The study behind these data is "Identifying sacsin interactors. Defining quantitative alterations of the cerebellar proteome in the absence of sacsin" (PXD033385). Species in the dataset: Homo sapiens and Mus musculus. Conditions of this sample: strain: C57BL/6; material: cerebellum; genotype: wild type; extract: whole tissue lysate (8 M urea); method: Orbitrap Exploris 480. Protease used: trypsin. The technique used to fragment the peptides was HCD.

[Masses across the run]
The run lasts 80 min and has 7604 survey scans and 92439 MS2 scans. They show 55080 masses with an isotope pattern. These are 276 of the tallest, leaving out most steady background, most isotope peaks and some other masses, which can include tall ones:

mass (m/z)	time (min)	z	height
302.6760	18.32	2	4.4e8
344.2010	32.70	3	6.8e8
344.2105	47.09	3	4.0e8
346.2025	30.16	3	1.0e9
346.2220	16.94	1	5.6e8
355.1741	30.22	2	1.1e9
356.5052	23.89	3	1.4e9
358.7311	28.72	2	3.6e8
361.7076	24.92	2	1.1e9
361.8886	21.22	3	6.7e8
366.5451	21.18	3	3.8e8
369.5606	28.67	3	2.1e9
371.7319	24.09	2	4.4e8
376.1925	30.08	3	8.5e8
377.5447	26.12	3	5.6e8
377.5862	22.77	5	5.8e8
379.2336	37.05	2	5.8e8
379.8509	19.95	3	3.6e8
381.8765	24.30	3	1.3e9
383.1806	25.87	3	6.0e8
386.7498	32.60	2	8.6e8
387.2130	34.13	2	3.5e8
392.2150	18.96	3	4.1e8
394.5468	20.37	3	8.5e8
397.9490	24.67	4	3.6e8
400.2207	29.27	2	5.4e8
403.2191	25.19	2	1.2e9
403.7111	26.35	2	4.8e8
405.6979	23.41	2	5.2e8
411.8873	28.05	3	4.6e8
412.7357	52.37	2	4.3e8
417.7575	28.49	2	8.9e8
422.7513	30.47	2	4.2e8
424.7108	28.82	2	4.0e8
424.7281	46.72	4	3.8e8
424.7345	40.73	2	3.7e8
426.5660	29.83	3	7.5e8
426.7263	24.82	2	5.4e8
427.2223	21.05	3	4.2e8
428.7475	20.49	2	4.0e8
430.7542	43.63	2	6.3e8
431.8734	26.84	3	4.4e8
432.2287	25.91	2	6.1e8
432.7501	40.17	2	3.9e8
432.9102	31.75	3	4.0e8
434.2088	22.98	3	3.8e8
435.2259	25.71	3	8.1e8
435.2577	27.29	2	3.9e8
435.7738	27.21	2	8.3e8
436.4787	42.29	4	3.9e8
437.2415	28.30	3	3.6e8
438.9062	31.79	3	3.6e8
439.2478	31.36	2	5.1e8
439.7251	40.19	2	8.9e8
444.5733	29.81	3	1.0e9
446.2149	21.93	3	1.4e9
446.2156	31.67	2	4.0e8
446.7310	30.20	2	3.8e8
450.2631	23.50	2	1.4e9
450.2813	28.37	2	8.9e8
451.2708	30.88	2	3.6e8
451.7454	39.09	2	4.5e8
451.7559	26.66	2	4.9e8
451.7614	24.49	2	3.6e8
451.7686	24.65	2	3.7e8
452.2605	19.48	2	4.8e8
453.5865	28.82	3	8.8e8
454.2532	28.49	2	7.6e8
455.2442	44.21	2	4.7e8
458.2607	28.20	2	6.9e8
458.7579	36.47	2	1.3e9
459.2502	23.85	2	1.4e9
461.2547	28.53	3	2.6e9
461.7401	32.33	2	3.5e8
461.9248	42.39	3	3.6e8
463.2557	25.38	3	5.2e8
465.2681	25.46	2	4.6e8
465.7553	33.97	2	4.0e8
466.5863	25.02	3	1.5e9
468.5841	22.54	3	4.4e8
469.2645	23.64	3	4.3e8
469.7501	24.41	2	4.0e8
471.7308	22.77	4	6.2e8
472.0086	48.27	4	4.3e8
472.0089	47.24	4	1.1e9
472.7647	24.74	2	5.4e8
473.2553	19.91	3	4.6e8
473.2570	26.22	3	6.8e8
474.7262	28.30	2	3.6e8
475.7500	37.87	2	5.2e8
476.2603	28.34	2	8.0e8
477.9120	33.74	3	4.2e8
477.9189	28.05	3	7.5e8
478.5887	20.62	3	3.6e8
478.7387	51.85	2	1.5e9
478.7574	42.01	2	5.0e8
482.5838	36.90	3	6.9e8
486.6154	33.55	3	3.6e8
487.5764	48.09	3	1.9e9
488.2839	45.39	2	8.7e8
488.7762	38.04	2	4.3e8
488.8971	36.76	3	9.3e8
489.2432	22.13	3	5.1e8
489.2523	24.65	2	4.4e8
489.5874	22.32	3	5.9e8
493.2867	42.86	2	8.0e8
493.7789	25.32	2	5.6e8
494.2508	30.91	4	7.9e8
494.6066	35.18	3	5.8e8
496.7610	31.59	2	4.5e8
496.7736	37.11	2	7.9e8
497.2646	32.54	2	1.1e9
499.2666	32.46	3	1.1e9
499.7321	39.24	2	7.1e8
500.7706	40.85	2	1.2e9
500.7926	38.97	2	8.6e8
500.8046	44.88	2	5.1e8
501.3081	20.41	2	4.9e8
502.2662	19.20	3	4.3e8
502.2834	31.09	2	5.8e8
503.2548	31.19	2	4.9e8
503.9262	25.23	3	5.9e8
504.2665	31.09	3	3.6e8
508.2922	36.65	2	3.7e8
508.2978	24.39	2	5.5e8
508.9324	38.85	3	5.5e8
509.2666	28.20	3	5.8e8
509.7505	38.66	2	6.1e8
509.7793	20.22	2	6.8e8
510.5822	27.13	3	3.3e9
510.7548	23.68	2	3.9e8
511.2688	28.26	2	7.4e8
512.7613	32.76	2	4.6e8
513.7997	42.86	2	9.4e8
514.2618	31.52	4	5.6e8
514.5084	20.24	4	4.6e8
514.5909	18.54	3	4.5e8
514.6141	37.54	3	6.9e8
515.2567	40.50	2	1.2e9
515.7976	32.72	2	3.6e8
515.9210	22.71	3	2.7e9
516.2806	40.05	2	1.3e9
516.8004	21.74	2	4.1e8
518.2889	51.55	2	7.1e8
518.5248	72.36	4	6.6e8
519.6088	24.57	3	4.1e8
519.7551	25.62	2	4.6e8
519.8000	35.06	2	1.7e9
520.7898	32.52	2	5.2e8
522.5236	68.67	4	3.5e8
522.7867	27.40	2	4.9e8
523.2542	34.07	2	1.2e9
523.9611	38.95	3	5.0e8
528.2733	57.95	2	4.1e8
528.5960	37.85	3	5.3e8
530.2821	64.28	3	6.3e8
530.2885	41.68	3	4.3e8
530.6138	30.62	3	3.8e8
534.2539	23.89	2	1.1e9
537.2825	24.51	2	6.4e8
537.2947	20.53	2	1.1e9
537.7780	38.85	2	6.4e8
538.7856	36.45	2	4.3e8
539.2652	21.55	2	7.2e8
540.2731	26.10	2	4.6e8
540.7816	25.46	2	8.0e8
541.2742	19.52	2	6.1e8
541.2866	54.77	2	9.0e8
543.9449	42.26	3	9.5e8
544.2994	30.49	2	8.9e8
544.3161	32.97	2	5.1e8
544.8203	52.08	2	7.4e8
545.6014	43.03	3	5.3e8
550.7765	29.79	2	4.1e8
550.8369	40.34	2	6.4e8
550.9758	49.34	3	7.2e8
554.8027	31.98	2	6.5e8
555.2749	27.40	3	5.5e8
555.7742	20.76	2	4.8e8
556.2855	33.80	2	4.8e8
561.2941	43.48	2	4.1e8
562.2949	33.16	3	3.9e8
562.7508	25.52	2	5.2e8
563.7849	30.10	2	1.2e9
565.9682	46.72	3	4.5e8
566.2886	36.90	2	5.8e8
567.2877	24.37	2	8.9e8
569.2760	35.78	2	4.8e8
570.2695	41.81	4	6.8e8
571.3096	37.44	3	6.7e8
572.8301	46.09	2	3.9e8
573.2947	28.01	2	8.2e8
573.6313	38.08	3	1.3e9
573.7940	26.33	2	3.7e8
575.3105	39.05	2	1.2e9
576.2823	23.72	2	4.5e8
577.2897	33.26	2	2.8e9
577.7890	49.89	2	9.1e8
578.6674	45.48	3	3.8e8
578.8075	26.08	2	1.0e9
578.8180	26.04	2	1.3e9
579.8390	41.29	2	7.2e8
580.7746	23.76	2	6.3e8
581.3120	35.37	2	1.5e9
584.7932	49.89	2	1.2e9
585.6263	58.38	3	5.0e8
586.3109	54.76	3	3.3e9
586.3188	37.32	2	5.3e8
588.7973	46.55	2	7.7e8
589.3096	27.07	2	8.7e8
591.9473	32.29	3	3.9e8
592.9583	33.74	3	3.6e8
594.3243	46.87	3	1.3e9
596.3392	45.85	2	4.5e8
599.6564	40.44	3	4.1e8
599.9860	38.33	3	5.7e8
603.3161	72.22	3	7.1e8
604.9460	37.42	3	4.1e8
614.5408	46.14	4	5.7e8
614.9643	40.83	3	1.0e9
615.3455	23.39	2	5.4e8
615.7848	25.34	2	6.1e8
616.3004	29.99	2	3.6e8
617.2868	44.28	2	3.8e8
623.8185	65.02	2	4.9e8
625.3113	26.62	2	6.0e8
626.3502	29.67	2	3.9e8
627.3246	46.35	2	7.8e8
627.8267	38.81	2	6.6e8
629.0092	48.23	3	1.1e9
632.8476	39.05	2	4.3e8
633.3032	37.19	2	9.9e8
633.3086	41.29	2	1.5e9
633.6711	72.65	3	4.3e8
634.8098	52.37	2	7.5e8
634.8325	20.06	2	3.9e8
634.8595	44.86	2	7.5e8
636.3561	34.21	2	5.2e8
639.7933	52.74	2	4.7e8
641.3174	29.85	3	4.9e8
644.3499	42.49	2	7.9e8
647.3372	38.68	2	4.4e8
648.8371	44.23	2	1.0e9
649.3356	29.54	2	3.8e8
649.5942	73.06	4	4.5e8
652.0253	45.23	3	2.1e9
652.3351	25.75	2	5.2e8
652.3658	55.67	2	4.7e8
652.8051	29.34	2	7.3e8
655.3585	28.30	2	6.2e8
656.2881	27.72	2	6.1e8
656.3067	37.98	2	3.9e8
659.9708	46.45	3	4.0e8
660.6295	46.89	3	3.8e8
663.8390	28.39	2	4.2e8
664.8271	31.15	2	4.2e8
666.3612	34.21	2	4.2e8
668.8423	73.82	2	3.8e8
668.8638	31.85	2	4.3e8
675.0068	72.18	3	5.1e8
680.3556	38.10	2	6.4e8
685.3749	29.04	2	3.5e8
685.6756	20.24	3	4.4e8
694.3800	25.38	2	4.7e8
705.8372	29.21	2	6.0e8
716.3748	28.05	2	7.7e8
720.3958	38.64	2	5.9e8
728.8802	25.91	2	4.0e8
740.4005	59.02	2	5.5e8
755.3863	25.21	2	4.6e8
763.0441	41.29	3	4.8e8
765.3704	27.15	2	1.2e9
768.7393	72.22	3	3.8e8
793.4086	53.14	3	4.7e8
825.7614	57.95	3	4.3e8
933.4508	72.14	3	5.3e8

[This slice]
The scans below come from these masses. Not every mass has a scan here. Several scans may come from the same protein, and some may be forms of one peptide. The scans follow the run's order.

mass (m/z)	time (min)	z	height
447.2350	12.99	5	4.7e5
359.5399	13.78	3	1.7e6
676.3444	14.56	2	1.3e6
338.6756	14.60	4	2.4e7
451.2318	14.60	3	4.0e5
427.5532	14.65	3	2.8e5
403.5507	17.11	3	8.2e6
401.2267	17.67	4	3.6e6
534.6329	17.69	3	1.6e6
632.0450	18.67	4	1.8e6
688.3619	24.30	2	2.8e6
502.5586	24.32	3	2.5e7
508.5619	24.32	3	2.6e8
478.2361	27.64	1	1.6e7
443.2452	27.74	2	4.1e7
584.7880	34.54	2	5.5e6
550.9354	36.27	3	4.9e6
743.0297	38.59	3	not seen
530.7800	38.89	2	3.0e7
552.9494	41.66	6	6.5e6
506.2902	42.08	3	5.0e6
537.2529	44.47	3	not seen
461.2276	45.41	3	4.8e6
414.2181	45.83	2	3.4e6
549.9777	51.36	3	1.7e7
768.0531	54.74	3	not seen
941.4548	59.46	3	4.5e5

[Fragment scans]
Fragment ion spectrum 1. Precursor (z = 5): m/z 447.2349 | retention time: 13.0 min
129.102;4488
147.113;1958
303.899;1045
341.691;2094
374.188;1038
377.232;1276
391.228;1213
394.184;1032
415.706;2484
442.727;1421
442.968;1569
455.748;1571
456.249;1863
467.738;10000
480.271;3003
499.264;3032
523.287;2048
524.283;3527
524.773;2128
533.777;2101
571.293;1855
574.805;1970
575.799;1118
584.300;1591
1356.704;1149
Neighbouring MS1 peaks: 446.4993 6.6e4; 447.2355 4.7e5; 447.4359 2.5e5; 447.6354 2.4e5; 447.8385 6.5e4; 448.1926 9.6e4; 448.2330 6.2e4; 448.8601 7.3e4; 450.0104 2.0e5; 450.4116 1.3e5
Peaks accounted for:
129.102: y1-H2O
147.113: y1
341.691: b5(2+)
391.228: b6(2+)
415.706: y7-NH3(2+)
455.748: b7(2+)
467.738: y8(2+)
499.264: b8(2+)
524.283: y9(2+)
533.777: b9-H2O(2+)
574.805: y10(2+)
584.300: b10-H2O(2+)
Candidates:
1. RKPYHVESSTLSNRNQSTK: 0.90
From: Cyclin-dependent kinase-like 5 (Cdkl5, Q3UTQ8)

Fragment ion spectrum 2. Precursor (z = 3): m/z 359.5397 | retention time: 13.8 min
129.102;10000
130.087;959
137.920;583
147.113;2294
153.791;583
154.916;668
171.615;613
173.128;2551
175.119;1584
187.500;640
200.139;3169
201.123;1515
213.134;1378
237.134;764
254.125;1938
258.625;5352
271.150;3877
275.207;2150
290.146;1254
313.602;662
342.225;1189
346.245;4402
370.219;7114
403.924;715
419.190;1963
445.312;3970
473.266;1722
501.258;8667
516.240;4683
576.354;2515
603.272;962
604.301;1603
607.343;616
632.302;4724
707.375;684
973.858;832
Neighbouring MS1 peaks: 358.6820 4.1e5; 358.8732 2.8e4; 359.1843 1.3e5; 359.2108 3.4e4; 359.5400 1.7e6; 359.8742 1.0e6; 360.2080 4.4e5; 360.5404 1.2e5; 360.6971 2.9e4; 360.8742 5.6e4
Peaks accounted for:
129.102: y1-H2O
130.087: y1-NH3
147.113: y1
200.139: internal-AK
254.125: b2-NH3
271.150: b2
275.207: y2
342.225: a3
346.245: y3
370.219: b3
445.312: y4
473.266: y8-NH3(2+)
501.258: b4
576.354: y5
604.301: a5
632.302: b5
Candidates:
1. NRVMMVAKK: 0.99
From: Protein disulfide-isomerase A3 (Pdia3, P27773)

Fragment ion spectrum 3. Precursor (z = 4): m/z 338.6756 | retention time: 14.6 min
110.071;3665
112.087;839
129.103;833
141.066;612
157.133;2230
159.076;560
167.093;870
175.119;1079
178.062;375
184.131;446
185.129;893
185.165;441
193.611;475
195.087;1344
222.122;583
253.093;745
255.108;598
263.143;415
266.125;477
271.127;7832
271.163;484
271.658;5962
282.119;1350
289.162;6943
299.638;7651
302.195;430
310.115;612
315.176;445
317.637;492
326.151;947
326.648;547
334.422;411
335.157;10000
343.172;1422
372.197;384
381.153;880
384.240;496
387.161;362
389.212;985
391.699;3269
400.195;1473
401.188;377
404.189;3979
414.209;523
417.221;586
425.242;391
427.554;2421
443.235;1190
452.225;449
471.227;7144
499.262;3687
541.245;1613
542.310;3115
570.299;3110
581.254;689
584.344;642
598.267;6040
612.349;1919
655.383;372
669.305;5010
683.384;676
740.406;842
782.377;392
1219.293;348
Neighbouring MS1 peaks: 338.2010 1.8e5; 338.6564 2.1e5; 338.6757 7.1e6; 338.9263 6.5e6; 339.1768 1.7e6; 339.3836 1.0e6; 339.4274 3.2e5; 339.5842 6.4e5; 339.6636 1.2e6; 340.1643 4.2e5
Peaks accounted for:
110.071: imm H
112.087: imm R-NH3
157.133: internal-LA-CO
159.076: a2
167.093: internal-GH-CO
175.119: y1
185.129: internal-LA
195.087: internal-GH
253.093: internal-HD
266.125: internal-AGH
271.127: y4(2+)
289.162: y2
299.638: y5(2+)
310.115: internal-GHD
315.176: a3
334.422: prec-NH3(4+)
335.157: y6(2+)
343.172: b3
381.153: internal-AGHD
387.161: y3-NH3
389.212: y11(3+)
391.699: y7(2+)
400.195: internal-DRAG
404.189: y3
414.209: b4
427.554: y12(3+)
443.235: a5
471.227: b5
541.245: y4
570.299: b6
598.267: y5
655.383: a7
669.305: y6
683.384: b7
Candidates:
1. ADRAGVLAGHDNR: 0.99
From: Guanine nucleotide-binding protein G(I)/G(S)/G(T) subunit beta-1 (Gnb1, P62874)

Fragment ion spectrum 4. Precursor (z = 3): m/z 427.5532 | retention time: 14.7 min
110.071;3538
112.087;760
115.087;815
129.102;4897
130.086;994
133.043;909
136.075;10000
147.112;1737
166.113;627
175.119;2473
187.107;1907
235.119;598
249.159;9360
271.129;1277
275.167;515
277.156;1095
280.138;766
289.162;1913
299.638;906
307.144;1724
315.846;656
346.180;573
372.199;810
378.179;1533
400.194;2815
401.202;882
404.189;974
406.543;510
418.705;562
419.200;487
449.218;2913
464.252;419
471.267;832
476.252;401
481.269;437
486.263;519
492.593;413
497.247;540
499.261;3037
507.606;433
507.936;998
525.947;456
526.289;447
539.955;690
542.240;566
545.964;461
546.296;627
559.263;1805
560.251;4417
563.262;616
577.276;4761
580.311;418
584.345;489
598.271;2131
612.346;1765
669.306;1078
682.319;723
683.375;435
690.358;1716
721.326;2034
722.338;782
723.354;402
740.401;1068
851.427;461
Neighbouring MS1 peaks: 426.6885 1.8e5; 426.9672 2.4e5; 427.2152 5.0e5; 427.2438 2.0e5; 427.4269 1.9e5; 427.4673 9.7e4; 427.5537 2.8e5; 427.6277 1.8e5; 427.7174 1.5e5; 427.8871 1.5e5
Against scan 3, this peptide measures about 71.04 Da lighter. The peaks in common include that scan's y1, y2, y3, y4(2+), y5, y5(2+) and y6. Moved by the same mass: scan 3's b5 to 400.194 (b4 here), b6 to 499.261 (b5 here), b7 to 612.346 (b6 here).
Peaks accounted for:
110.071: imm H
112.087: imm R-NH3
175.119: y1
271.129: y4(2+)
289.162: y2
299.638: y5(2+)
372.199: a4
400.194: b4
404.189: y3
471.267: a5
499.261: b5
598.271: y5
612.346: b6
669.306: y6
683.375: b7
740.401: b8
Candidates:
1. DRAGVLAGHDNR: 0.99
From: Guanine nucleotide-binding protein G(I)/G(S)/G(T) subunit beta-1 (Gnb1, P62874) (or a close relative)

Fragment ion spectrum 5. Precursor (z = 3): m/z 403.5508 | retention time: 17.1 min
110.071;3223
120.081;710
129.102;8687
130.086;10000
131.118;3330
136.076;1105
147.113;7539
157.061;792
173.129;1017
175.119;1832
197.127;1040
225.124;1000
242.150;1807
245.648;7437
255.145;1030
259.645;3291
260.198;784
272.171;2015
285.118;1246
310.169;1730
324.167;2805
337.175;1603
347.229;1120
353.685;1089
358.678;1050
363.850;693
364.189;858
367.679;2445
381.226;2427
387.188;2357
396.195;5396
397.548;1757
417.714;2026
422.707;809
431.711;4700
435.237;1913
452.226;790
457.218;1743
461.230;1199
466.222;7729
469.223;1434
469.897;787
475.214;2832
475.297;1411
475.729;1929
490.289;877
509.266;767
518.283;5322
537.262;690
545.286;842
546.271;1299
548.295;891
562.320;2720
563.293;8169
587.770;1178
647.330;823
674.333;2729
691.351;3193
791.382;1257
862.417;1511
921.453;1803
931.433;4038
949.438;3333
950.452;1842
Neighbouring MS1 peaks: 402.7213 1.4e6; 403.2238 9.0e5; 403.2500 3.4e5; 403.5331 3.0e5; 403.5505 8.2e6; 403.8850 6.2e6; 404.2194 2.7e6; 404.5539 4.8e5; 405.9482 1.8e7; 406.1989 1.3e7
Peaks accounted for:
110.071: imm H
129.102: y1-H2O
130.086: y1-NH3
147.113: y1
197.127: a2
225.124: b2
259.645: b4(2+)
260.198: y2
324.167: b5(2+)
337.175: y7-H2O(2+)
347.229: y3
358.678: b6-H2O(2+)
367.679: b6(2+)
381.226: b3
387.188: b7-H2O(2+)
396.195: b7(2+)
397.548: prec-H2O(3+)
422.707: b8-H2O(2+)
431.711: b8(2+)
466.222: b9-H2O(2+)
475.297: y5
490.289: a4
518.283: b4
545.286: y6-NH3
562.320: y6
647.330: b5
674.333: y7-NH3
691.351: y7
791.382: b7
862.417: b8
921.453: a9
931.433: b9-H2O
949.438: b9
Candidates:
1. [-17.0265]-QIRHESGASIK: 0.99
From: Heterogeneous nuclear ribonucleoprotein K (Hnrnpk, P61979)

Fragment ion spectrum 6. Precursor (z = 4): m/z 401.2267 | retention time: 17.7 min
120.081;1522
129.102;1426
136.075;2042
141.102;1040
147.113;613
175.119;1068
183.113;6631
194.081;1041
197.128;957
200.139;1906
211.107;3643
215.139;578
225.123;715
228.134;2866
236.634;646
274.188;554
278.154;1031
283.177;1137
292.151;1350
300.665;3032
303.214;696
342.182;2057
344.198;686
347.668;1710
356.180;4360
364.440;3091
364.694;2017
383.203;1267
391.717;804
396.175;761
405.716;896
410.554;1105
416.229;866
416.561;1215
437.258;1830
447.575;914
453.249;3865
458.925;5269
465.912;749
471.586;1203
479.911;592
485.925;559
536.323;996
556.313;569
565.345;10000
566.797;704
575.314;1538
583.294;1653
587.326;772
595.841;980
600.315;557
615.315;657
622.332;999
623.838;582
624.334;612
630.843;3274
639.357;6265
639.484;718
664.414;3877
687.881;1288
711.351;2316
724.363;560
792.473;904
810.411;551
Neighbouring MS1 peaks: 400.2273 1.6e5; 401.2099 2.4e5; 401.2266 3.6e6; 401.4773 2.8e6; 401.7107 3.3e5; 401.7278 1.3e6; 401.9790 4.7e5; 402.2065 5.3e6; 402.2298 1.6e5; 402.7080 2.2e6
Peaks accounted for:
129.102: y1-H2O
136.075: imm Y
147.113: y1
200.139: a2
211.107: b2-NH3
228.134: b2
283.177: y4(2+)
303.214: y2
405.716: b7(2+)
458.925: y11(3+)
565.345: y4
583.294: internal-PSRNQ
587.326: y9-NH3(2+)
595.841: y9(2+)
630.843: y10-NH3(2+)
639.357: y10(2+)
664.414: y5
687.881: y11(2+)
711.351: internal-PSRNQQ
792.473: y6
Candidates:
1. LNPSRNQQVYVRK: 0.99
From: WASP family, member 3 (Wasf3, A0A571BF78)

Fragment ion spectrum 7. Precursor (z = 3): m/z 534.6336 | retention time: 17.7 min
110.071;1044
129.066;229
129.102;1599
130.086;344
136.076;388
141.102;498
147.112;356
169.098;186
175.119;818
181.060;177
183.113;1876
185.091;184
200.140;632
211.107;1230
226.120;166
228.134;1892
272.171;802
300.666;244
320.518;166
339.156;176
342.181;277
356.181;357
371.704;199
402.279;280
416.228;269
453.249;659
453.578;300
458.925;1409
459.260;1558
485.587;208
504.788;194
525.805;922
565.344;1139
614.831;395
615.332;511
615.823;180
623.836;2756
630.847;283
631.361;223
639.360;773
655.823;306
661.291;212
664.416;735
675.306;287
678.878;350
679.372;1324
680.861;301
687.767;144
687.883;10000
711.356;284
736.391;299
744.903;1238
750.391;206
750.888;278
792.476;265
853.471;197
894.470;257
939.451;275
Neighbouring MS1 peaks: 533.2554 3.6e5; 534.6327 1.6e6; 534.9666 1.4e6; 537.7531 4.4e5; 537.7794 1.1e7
Same neutral mass as scan 6, in a different charge state and at about the same time. Shared peaks include that scan's b2, y1, y4, y5, y6, y10(2+), y11(2+) and y11(3+).
Peaks accounted for:
129.102: y1-H2O
130.086: y1-NH3
136.076: imm Y
147.112: y1
185.091: internal-PS
200.140: a2
211.107: b2-NH3
228.134: b2
402.279: y3
458.925: y11(3+)
459.260: y11(3+) isotope
565.344: y4
630.847: y10-NH3(2+)
639.360: y10(2+)
664.416: y5
678.878: y11-H2O(2+)
679.372: y11-NH3(2+)
687.883: y11(2+)
711.356: internal-PSRNQQ
736.391: y12-NH3(2+)
744.903: y12(2+)
792.476: y6
Candidates:
1. LNPSRNQQVYVRK: 0.99
From: WASP family, member 3 (Wasf3, A0A571BF78)

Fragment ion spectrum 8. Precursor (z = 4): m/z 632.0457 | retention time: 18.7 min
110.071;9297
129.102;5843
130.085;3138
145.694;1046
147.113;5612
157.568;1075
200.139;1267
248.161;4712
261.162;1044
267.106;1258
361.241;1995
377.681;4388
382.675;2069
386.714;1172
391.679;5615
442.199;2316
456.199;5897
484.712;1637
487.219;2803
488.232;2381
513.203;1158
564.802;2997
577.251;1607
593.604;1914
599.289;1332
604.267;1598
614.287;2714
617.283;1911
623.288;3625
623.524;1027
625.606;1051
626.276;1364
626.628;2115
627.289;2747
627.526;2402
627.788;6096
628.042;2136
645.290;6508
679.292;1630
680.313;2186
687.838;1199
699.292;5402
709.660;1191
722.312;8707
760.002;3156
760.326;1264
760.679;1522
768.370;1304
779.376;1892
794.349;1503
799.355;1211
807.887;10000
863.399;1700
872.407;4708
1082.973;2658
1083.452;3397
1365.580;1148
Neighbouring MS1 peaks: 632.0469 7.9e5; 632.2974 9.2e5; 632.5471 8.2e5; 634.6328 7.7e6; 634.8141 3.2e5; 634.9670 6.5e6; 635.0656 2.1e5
Peaks accounted for:
110.071: imm H
129.102: y1-H2O
130.085: y1-NH3
147.113: y1
248.161: y2
267.106: internal-HE
361.241: y3
382.675: b8-H2O(2+)
391.679: b8(2+)
456.199: b9(2+)
484.712: b10(2+)
487.219: b5
564.802: y11(2+)
577.251: b13(2+)
617.283: b20(3+)
627.289: b7-H2O
627.788: prec-NH3(4+)
628.042: prec-NH3(4+) isotope
645.290: b7
679.292: b22(3+)
680.313: y21(3+)
699.292: b15(2+)
722.312: b23(3+)
760.002: b24(3+)
779.376: y16(2+)
807.887: y17(2+)
863.399: y18-H2O(2+)
872.407: y18(2+)
1082.973: b23(2+)
Candidates:
1. RSAGDASHEGGGAEDAAGPRDAEITK: 0.90
From: Formin-2 (Fmn2, Q9JL04)

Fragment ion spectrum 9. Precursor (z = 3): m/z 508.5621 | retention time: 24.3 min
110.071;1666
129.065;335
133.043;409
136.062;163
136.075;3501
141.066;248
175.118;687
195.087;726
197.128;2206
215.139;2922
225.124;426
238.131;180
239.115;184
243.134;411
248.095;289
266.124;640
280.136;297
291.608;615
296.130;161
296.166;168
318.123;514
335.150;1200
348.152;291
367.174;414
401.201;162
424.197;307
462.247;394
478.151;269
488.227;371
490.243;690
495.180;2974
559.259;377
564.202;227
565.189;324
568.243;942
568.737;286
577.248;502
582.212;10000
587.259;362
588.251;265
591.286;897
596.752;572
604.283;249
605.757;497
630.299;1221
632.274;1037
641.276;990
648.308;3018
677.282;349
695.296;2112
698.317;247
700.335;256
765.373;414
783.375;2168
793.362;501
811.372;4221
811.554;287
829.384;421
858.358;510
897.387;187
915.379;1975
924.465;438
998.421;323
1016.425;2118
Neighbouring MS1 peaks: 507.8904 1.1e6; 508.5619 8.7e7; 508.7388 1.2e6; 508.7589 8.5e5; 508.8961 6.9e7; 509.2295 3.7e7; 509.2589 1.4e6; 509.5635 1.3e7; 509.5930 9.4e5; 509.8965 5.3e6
Peaks accounted for:
110.071: imm H
129.065: internal-AG
133.043: imm C(cam)
136.075: imm Y
175.118: y1
195.087: internal-GH
215.139: a2
225.124: b2-H2O
239.115: internal-HT
243.134: b2
248.095: y3(2+)
266.124: internal-AGH
291.608: y4(2+)
318.123: y2-NH3
335.150: y2
348.152: y5(2+)
367.174: internal-AGHT
478.151: y3-NH3
490.243: b5-H2O
495.180: y3
564.202: y4-H2O
565.189: y4-NH3
568.243: y9-H2O(2+)
568.737: y9-NH3(2+)
577.248: y9(2+)
582.212: y4
591.286: b6-H2O
596.752: y10-H2O(2+)
605.757: y10(2+)
632.274: y11-H2O(2+)
641.276: y11(2+)
648.308: b7-H2O
677.282: y5-H2O
695.296: y5
811.372: b8-H2O
829.384: b8
858.358: y6
915.379: y7
998.421: y8-H2O
1016.425: y8
Candidates:
1. ELAGHTGYLSC[+57.0215]C[+57.0215]R: 0.99
From: Guanine nucleotide-binding protein G(I)/G(S)/G(T) subunit beta-1 (Gnb1, P62874)

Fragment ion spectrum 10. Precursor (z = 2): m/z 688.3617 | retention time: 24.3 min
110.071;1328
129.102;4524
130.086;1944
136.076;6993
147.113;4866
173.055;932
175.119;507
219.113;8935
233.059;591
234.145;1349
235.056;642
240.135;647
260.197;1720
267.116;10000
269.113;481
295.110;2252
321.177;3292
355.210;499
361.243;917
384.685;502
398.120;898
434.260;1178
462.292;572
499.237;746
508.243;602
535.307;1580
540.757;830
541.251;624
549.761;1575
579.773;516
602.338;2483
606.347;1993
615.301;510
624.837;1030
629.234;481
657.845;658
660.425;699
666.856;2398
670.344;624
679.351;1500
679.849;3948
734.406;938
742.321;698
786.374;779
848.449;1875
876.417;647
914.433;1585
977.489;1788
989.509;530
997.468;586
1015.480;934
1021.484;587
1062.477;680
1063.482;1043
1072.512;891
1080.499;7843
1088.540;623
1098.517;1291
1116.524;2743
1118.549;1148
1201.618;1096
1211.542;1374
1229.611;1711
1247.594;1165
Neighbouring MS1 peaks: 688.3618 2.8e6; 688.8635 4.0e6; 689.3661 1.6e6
Peaks accounted for: no assignments
Candidates: unknown

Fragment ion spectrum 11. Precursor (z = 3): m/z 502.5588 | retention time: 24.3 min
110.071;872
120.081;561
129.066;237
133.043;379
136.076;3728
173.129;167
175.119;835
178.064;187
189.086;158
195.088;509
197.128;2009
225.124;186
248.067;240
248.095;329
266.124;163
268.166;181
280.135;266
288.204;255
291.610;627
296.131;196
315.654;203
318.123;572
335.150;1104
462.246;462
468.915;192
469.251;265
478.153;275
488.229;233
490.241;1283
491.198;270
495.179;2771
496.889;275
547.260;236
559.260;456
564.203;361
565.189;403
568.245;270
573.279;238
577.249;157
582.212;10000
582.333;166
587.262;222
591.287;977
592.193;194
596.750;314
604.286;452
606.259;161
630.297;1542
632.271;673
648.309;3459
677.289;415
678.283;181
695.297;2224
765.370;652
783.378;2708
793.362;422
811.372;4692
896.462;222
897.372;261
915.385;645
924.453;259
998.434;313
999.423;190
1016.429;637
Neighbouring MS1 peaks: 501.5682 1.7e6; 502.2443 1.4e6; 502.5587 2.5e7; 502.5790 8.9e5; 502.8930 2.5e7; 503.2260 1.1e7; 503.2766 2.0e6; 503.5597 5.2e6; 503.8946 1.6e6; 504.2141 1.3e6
Against scan 9, this peptide measures about 18.01 Da lighter. The peaks in common include scan 9's y3, y3(2+), y4, y4(2+), y5, y7, y8 and y9(2+). Moved by the same mass: that scan's b2 to 225.124, b8 to 811.372.
Peaks accounted for:
110.071: imm H
129.066: internal-AG
133.043: imm C(cam)
136.076: imm Y
175.119: y1
195.088: internal-GH
197.128: a2
225.124: b2
248.095: y3(2+)
266.124: internal-AGH
268.166: a3
291.610: y4(2+)
315.654: b7-H2O(2+)
318.123: y2-NH3
335.150: y2
462.246: a5
478.153: y3-NH3
490.241: b5
495.179: y3
496.889: prec-NH3(3+)
564.203: y4-H2O
565.189: y4-NH3
568.245: y9-H2O(2+)
573.279: b6-H2O
577.249: y9(2+)
582.212: y4
591.287: b6
596.750: y10-H2O(2+)
630.297: b7-H2O
632.271: y11-H2O(2+)
648.309: b7
677.289: y5-H2O
695.297: y5
783.378: a8
793.362: b8-H2O
811.372: b8
896.462: a9
897.372: y7-H2O
915.385: y7
924.453: b9
1016.429: y8
Candidates:
1. [-18.0106]-ELAGHTGYLSC[+57.0215]C[+57.0215]R: 0.55
From: Guanine nucleotide-binding protein G(I)/G(S)/G(T) subunit beta-1 (Gnb1, P62874), if the peptide is right

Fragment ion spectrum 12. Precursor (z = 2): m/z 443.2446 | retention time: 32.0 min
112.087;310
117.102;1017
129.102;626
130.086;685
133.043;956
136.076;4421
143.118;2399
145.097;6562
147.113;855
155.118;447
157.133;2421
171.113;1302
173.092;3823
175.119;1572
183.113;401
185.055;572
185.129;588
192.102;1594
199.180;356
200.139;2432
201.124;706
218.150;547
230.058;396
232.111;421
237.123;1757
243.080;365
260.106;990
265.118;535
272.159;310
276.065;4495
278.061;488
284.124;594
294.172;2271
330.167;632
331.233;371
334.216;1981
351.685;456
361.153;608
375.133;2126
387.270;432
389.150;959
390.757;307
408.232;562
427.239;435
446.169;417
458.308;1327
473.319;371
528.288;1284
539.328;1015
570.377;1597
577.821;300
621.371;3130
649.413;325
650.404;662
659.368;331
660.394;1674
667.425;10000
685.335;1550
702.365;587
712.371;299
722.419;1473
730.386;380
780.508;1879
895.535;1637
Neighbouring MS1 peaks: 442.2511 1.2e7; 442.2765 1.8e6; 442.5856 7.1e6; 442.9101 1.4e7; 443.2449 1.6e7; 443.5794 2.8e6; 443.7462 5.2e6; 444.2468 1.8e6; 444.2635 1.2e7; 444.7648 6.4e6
Peaks accounted for:
112.087: imm R-NH3
136.076: imm Y
175.119: y1
237.123: a2
265.118: b2
387.270: y3
458.308: y4
621.371: y5
722.419: y6
Candidates:
1. YTYALVR: 0.99
From: UBX domain-containing protein 6 (Ubxn6, Q99PL6)
Further peaks fit a co-eluting peptide: TAVC[+57.0215]DIPPRGLK (3+), giving y1 147.113, b2 173.092, b3 272.159, y4 473.319, y6 667.425, y7 780.508, y8 895.535

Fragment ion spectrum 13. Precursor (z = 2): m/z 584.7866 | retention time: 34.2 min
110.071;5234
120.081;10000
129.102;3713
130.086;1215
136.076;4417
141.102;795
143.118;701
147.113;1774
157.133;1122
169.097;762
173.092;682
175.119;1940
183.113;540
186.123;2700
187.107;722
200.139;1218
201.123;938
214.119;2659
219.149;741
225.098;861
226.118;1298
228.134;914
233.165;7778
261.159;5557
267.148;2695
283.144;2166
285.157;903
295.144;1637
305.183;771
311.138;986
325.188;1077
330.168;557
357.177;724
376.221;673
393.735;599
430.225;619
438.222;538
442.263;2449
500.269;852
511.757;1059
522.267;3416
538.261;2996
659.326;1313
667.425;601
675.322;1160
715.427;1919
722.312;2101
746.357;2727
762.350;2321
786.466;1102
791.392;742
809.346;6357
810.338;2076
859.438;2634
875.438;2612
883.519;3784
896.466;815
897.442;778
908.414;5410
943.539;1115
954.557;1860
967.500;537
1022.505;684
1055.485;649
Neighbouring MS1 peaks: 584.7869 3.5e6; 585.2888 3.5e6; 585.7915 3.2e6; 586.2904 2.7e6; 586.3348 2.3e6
Peaks accounted for:
120.081: imm F
129.102: y1-H2O
130.086: y1-NH3
147.113: y1
200.139: y2-H2O
201.123: y2-NH3
233.165: a2
261.159: b2
305.183: y3
376.221: y4
722.312: y8
809.346: y9
908.414: y10
1055.485: y11
Candidates:
1. LFVSGACDASAK: 0.99
From: Guanine nucleotide-binding protein G(I)/G(S)/G(T) subunit beta-1 (Gnb1, P62874)

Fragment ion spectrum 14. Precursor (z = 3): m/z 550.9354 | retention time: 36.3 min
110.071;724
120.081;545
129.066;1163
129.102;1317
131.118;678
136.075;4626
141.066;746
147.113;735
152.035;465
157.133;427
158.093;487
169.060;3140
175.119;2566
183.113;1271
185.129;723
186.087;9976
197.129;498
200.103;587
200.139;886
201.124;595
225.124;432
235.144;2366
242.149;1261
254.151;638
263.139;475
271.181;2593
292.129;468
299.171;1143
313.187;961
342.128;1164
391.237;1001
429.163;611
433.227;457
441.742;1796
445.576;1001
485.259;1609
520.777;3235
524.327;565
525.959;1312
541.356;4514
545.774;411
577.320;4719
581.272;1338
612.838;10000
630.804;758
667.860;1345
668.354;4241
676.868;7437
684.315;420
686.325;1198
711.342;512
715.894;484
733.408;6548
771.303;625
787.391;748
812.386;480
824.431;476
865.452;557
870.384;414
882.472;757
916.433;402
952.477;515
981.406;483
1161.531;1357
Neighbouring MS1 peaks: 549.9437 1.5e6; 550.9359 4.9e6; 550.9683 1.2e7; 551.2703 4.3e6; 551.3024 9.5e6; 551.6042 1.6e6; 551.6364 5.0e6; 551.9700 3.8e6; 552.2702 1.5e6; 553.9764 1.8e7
Peaks accounted for:
110.071: imm H
120.081: imm F
129.102: y1-H2O
136.075: imm Y
147.113: y1
235.144: a2
263.139: b2
391.237: y3
581.272: y10(2+)
630.804: y11(2+)
686.325: y12-NH3(2+)
787.391: y6
916.433: y7
1161.531: y10
Candidates:
1. VYQVSSAEHMQPFK: 0.99
From: Formin-2 (Fmn2, Q9JL04)

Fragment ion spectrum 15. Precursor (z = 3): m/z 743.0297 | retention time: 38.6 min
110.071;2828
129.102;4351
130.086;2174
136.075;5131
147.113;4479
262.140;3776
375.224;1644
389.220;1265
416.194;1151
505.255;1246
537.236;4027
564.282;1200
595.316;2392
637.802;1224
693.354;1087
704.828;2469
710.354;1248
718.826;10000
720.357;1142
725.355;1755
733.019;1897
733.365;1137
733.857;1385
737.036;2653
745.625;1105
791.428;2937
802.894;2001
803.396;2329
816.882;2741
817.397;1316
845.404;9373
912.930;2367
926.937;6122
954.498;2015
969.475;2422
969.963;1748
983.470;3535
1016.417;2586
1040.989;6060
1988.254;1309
Peaks accounted for:
129.102: y1-H2O
130.086: y1-NH3
136.075: imm Y
147.113: y1
262.140: y2
375.224: y3
416.194: b4
537.236: b11(2+)
595.316: y5
718.826: b14(2+)
737.036: prec-H2O(3+)
791.428: y7
816.882: b16(2+)
845.404: b17(2+)
926.937: b18(2+)
954.498: y8
983.470: b19(2+)
1040.989: b20(2+)
Candidates:
1. GRSDRGSGQGDSLYPVGYLDK: 0.90
From: ER membrane protein complex subunit 4 (Emc4, Q9CZX9)

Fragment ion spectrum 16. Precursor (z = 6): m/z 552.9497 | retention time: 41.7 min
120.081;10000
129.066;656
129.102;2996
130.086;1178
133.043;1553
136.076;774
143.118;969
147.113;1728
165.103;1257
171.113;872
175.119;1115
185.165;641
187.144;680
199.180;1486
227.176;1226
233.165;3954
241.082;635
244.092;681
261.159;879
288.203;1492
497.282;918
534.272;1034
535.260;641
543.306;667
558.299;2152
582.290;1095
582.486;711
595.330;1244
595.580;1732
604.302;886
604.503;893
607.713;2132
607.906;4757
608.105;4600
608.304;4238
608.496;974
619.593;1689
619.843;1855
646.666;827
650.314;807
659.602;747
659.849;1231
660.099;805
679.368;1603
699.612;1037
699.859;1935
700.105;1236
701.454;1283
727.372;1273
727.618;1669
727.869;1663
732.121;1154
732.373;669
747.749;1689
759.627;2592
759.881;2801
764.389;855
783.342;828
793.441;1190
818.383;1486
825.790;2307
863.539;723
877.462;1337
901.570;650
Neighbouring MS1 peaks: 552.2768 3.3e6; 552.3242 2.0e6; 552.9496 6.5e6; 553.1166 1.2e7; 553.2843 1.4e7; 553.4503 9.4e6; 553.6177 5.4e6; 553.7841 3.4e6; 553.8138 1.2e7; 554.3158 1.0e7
Peaks accounted for:
120.081: imm F
129.102: y1-H2O
130.086: y1-NH3
133.043: imm C(cam)
147.113: y1
233.165: a2
261.159: b2
497.282: internal-KPDR
558.299: y9(2+)
679.368: y12(2+)
747.749: y20(3+)
793.441: y21(3+)
825.790: y22(3+)
Candidates:
1. LFQEC[+57.0215]C[+57.0215]PHSTDRVVLIGGKPDRVVEC[+57.0215]IK: 0.90
From: Heterogeneous nuclear ribonucleoprotein K (Hnrnpk, P61979)

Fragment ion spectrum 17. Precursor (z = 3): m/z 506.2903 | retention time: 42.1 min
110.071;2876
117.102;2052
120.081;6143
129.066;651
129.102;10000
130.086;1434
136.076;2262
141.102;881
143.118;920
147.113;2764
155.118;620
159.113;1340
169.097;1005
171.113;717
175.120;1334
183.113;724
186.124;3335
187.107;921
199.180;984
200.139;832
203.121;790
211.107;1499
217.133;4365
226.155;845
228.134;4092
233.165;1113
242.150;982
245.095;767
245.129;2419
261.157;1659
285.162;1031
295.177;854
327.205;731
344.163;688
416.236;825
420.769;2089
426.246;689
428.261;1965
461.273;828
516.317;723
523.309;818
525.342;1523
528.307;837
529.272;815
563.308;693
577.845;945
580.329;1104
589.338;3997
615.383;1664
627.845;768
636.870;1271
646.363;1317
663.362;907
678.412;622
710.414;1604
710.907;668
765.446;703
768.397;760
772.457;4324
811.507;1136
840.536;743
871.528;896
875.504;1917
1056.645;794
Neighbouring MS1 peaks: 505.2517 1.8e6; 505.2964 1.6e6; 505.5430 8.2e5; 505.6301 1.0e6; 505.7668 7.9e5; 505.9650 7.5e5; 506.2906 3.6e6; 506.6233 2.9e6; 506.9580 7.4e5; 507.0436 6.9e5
Peaks accounted for:
120.081: imm F
129.102: y1-H2O
130.086: y1-NH3
147.113: y1
217.133: a2
245.129: b2
344.163: internal-PVM[+15.9949]
523.309: y10(2+)
525.342: y5-CH4SO
529.272: b5
580.329: y11(2+)
589.338: y5
636.870: y12(2+)
811.507: y8-CH4SO
875.504: y8
Candidates:
1. PFLNGLTGKPVM[+15.9949]VK: 0.90
2. PFLNGLTGKP[+15.9949]VMVK: 0.10
From: Small nuclear ribonucleoprotein F (Snrpf, P62307)

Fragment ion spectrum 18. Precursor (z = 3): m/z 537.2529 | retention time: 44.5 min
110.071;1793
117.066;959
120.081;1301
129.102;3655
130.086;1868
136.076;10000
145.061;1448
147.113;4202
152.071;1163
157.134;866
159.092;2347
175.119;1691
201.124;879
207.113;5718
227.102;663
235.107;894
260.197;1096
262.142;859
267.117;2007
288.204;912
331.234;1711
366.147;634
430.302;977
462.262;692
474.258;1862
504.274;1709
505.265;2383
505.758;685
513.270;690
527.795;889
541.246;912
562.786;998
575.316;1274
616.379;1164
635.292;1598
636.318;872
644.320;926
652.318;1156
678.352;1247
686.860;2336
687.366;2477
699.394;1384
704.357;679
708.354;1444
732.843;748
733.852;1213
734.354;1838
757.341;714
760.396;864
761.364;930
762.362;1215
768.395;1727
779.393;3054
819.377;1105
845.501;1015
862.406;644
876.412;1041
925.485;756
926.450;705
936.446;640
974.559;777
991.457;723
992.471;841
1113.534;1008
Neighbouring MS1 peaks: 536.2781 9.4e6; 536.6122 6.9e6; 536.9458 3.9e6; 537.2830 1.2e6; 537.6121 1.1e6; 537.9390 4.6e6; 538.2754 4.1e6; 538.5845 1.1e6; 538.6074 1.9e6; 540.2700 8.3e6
Peaks accounted for:
175.119: y1
288.204: y2
504.274: y4
575.316: y5
635.292: b5
704.357: y6
734.354: b6
819.377: y7
876.412: y8
Candidates:
1. KMDLM[+15.9949]VGDEASELR: 0.55
2. KM[+15.9949]DLMVGDEASELR: 0.35
From: Isoform 2 of Actin-related protein 2 (ACTR2, P61160-2, Homo sapiens)

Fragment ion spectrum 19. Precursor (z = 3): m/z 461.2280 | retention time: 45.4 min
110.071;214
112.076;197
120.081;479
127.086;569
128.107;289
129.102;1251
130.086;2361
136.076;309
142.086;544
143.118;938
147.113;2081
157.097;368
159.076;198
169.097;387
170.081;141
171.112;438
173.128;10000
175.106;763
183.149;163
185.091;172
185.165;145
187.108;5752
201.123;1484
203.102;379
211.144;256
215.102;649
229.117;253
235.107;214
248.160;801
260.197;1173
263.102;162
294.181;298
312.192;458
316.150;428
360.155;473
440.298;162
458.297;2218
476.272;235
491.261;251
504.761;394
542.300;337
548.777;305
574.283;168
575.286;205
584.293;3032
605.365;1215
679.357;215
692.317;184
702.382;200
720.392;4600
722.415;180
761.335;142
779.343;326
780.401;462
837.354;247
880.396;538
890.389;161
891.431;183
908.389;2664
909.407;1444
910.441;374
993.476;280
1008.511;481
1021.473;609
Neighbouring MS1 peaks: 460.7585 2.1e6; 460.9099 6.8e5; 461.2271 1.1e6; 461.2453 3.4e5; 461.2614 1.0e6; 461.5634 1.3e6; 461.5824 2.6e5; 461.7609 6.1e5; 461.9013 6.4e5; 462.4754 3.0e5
Peaks accounted for:
129.102: y1-H2O
130.086: y1-NH3
136.076: imm Y
147.113: y1
187.108: a2
215.102: b2
260.197: y2
476.272: y4
491.261: y7(2+)
548.777: y8(2+)
575.286: y9-H2O(2+)
584.293: y9(2+)
Candidates:
1. DVADRWYSEIK: 0.99
From: Golgi-associated plant pathogenesis-related protein 1 (Glipr2, Q9CYL5)
Further peaks fit a co-eluting peptide: SIDFPLTK (2+), giving b2 201.123, y2 248.160, b3 316.150, y4 458.297, y5 605.365, y6 720.392

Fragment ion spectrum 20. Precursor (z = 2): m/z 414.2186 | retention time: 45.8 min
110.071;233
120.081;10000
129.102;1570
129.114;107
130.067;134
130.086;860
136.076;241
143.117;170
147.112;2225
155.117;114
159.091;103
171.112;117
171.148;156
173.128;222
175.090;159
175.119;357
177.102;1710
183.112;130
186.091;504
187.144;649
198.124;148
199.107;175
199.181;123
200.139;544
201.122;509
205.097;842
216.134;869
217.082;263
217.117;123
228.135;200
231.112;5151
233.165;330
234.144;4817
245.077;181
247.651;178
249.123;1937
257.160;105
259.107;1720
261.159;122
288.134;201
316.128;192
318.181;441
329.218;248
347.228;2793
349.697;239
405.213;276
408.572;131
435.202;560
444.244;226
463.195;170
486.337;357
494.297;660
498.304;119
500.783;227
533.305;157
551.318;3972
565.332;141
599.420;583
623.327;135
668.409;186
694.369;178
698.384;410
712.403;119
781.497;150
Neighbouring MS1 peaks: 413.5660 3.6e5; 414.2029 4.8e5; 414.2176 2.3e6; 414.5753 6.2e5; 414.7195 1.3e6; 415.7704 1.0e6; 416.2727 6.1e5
Peaks accounted for:
120.081: imm F
129.102: y1-H2O
130.086: y1-NH3
147.112: y1
173.128: internal-LS-CO
177.102: internal-FG-CO
183.112: internal-LS-H2O
201.122: internal-LS
205.097: internal-FG
216.134: y2-H2O
217.117: y2-NH3
233.165: internal-FL-CO
234.144: y2
247.651: y4(2+)
249.123: a2
259.107: b2-H2O
261.159: internal-FL
316.128: b3-H2O
318.181: internal-GFL
329.218: y3-H2O
347.228: y3
349.697: y6(2+)
405.213: prec-H2O(2+)
463.195: b4-H2O
494.297: y4
533.305: y5-H2O
551.318: y5
698.384: y6
Candidates:
1. EFGFLSK: 0.99
From: Adenosine 5'-monophosphoramidase HINT3 (Hint3, Q9CPS6)

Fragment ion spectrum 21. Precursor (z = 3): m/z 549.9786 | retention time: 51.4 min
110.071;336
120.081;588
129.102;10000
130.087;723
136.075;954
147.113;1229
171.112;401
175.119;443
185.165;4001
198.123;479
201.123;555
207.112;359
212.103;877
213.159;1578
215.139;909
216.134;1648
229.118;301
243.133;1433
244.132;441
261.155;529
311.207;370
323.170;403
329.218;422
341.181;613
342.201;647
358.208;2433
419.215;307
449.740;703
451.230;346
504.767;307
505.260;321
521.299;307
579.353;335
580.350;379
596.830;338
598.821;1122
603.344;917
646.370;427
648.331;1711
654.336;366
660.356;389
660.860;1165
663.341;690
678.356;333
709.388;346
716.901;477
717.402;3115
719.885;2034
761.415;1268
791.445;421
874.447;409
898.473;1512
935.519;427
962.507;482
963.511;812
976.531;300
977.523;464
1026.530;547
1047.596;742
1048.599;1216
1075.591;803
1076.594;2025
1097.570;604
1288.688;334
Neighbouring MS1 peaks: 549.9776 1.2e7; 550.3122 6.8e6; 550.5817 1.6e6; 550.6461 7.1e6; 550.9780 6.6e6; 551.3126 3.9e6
Peaks accounted for:
120.081: imm F
129.102: y1-H2O
130.087: y1-NH3
147.113: y1
198.123: b2-H2O
216.134: b2
244.132: y2-NH3
261.155: y2
311.207: b3-H2O
329.218: b3
341.181: y3-NH3
358.208: y3
660.356: y11(2+)
716.901: y12(2+)
Candidates:
1. SKLDFLRPFSVPNK: 0.90
From: Proteasome subunit beta type-7 (Psmb7, P70195)
Further peaks fit a co-eluting peptide: LVLEVAQHLGESTVR (3+), giving y1 175.119, b2 213.159, y6 648.331, y7 761.415, y8 898.473, y9 1026.530, y10 1097.570

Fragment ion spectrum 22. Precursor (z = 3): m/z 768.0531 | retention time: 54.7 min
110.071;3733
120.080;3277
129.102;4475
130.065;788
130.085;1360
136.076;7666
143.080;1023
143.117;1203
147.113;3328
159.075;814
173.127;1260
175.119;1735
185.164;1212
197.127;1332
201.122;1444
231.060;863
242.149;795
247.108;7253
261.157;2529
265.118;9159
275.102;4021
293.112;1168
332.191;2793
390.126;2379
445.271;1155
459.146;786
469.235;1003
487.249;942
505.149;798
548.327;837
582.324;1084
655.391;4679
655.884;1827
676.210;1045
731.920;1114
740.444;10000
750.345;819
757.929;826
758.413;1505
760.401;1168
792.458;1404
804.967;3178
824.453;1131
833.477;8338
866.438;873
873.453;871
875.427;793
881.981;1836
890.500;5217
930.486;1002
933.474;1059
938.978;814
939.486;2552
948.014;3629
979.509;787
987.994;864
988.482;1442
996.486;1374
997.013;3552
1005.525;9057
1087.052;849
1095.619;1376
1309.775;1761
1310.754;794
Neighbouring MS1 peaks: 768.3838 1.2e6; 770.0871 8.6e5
Peaks accounted for:
110.071: imm H
120.080: imm F
129.102: y1-H2O
130.085: y1-NH3
136.076: imm Y
147.113: y1
231.060: internal-DD
261.157: y2
265.118: a2
275.102: b2-H2O
293.112: b2
332.191: y3
390.126: b3-H2O
445.271: y4
505.149: b4-H2O
548.327: y9(2+)
655.391: y11(2+)
731.920: y13-NH3(2+)
740.444: y13(2+)
804.967: y14(2+)
833.477: y15(2+)
881.981: y16-NH3(2+)
890.500: y16(2+)
939.486: y17-NH3(2+)
948.014: y17(2+)
997.013: y18-NH3(2+)
1005.525: y18(2+)
1087.052: y19(2+)
1309.775: y11
Candidates:
1. EYDDNGEGITIFRPLHLANK: 0.99
From: Protein disulfide-isomerase A3 (Pdia3, P27773)

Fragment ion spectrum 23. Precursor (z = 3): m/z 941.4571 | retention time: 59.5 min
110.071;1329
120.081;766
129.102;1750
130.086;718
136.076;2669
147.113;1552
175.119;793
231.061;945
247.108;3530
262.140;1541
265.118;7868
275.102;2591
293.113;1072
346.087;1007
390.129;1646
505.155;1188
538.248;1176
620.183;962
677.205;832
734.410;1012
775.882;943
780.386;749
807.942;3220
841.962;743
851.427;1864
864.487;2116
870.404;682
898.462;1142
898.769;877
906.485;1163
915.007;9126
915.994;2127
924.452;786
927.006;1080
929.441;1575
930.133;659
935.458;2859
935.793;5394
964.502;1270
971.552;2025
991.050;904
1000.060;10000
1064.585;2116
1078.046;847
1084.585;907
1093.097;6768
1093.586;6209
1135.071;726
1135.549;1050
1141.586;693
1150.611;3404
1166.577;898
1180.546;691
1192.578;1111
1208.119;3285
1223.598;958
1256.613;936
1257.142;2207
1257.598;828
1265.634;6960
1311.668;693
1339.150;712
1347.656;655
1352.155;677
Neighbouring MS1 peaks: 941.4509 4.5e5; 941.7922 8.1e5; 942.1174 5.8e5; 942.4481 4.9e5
Against scan 22, this peptide measures about 520.21 Da heavier. Recurring here: scan 22's b2 and y1. Shifted by that mass, divided by the ion's charge: scan 22's y16(2+) to 1150.611 (y20(2+) here), y17(2+) to 1208.119 (y21(2+) here), y18(2+) to 1265.634 (y22(2+) here).
Peaks accounted for:
110.071: imm H
120.081: imm F
129.102: y1-H2O
130.086: y1-NH3
136.076: imm Y
147.113: y1
231.061: internal-DD
262.140: y2
265.118: a2
275.102: b2-H2O
293.113: b2
346.087: internal-DDN[+0.9840]
390.129: b3-H2O
505.155: b4-H2O
538.248: y4
620.183: b5-H2O
677.205: b6-H2O
734.410: y12(2+)
780.386: y6
807.942: y13(2+)
851.427: y7
864.487: y14(2+)
915.007: y15(2+)
935.458: prec-H2O(3+)
935.793: prec-NH3(3+)
964.502: y8
971.552: y16(2+)
991.050: y17-H2O(2+)
1000.060: y17(2+)
1064.585: y18(2+)
1084.585: y19-NH3(2+)
1093.097: y19(2+)
1150.611: y20(2+)
1208.119: y21(2+)
1265.634: y22(2+)
Candidates:
1. EYDDN[+0.9840]GEGITIFRPLHLANKFEDK: 0.98
From: Protein disulfide-isomerase A3 (Pdia3, P27773)

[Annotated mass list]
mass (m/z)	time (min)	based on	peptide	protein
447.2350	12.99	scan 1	RKPYHVESSTLSNRNQSTK	Cdkl5
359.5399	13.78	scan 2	NRVMMVAKK	Pdia3
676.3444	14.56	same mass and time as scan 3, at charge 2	ADRAGVLAGHDNR	Gnb1
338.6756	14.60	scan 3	ADRAGVLAGHDNR	Gnb1
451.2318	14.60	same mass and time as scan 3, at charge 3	ADRAGVLAGHDNR	Gnb1
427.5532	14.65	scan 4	DRAGVLAGHDNR	Gnb1 (or a close relative)
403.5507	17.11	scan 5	[-17.0265]-QIRHESGASIK	Hnrnpk
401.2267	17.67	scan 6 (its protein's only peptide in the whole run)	LNPSRNQQVYVRK	Wasf3 (rests on one peptide)
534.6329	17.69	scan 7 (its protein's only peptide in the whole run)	LNPSRNQQVYVRK	Wasf3 (rests on one peptide)
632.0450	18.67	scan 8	RSAGDASHEGGGAEDAAGPRDAEITK	Fmn2
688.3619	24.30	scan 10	not assigned	-
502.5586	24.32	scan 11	[-18.0106]-ELAGHTGYLSC[+57.0215]C[+57.0215]R (uncertain)	Gnb1, if the peptide is right
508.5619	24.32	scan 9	ELAGHTGYLSC[+57.0215]C[+57.0215]R	Gnb1
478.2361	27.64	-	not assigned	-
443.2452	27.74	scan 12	YTYALVR	Ubxn6
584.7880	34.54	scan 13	LFVSGACDASAK	Gnb1
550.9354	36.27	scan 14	VYQVSSAEHMQPFK	Fmn2
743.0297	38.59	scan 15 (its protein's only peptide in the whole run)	GRSDRGSGQGDSLYPVGYLDK	Emc4 (rests on one peptide)
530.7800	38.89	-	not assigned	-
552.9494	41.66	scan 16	LFQEC[+57.0215]C[+57.0215]PHSTDRVVLIGGKPDRVVEC[+57.0215]IK	Hnrnpk
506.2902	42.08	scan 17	PFLNGLTGKPVM[+15.9949]VK (site uncertain)	Snrpf
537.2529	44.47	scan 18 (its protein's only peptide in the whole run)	KMDLM[+15.9949]VGDEASELR (site uncertain)	ACTR2 (rests on one peptide)
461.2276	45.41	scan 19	DVADRWYSEIK	Glipr2
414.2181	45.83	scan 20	EFGFLSK	Hint3
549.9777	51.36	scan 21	SKLDFLRPFSVPNK	Psmb7
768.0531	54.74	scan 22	EYDDNGEGITIFRPLHLANK	Pdia3
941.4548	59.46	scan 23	EYDDN[+0.9840]GEGITIFRPLHLANKFEDK	Pdia3

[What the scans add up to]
- Scans 2, 22 and 23: 3 peptides of Protein disulfide-isomerase A3 (Pdia3, P27773). These scans cover residues 195-218 and 281-289 of its 505 residues.
- Scans 3, 4, 9 and 13: 4 peptides of Guanine nucleotide-binding protein G(I)/G(S)/G(T) subunit beta-1 (Gnb1, P62874). These scans cover residues 138-150, 198-209 and 302-314 of its 340 residues. 1 of the peptides could also come from a close relative. Scan 11 may belong here too.
- Scans 5 and 16: 2 peptides of Heterogeneous nuclear ribonucleoprotein K (Hnrnpk, P61979). These scans cover residues 180-207 and 412-422 of its 463 residues.
- Scans 8 and 14: 2 peptides of Formin-2 (Fmn2, Q9JL04). These scans cover residues 10-35 and 1453-1466 of its 1578 residues.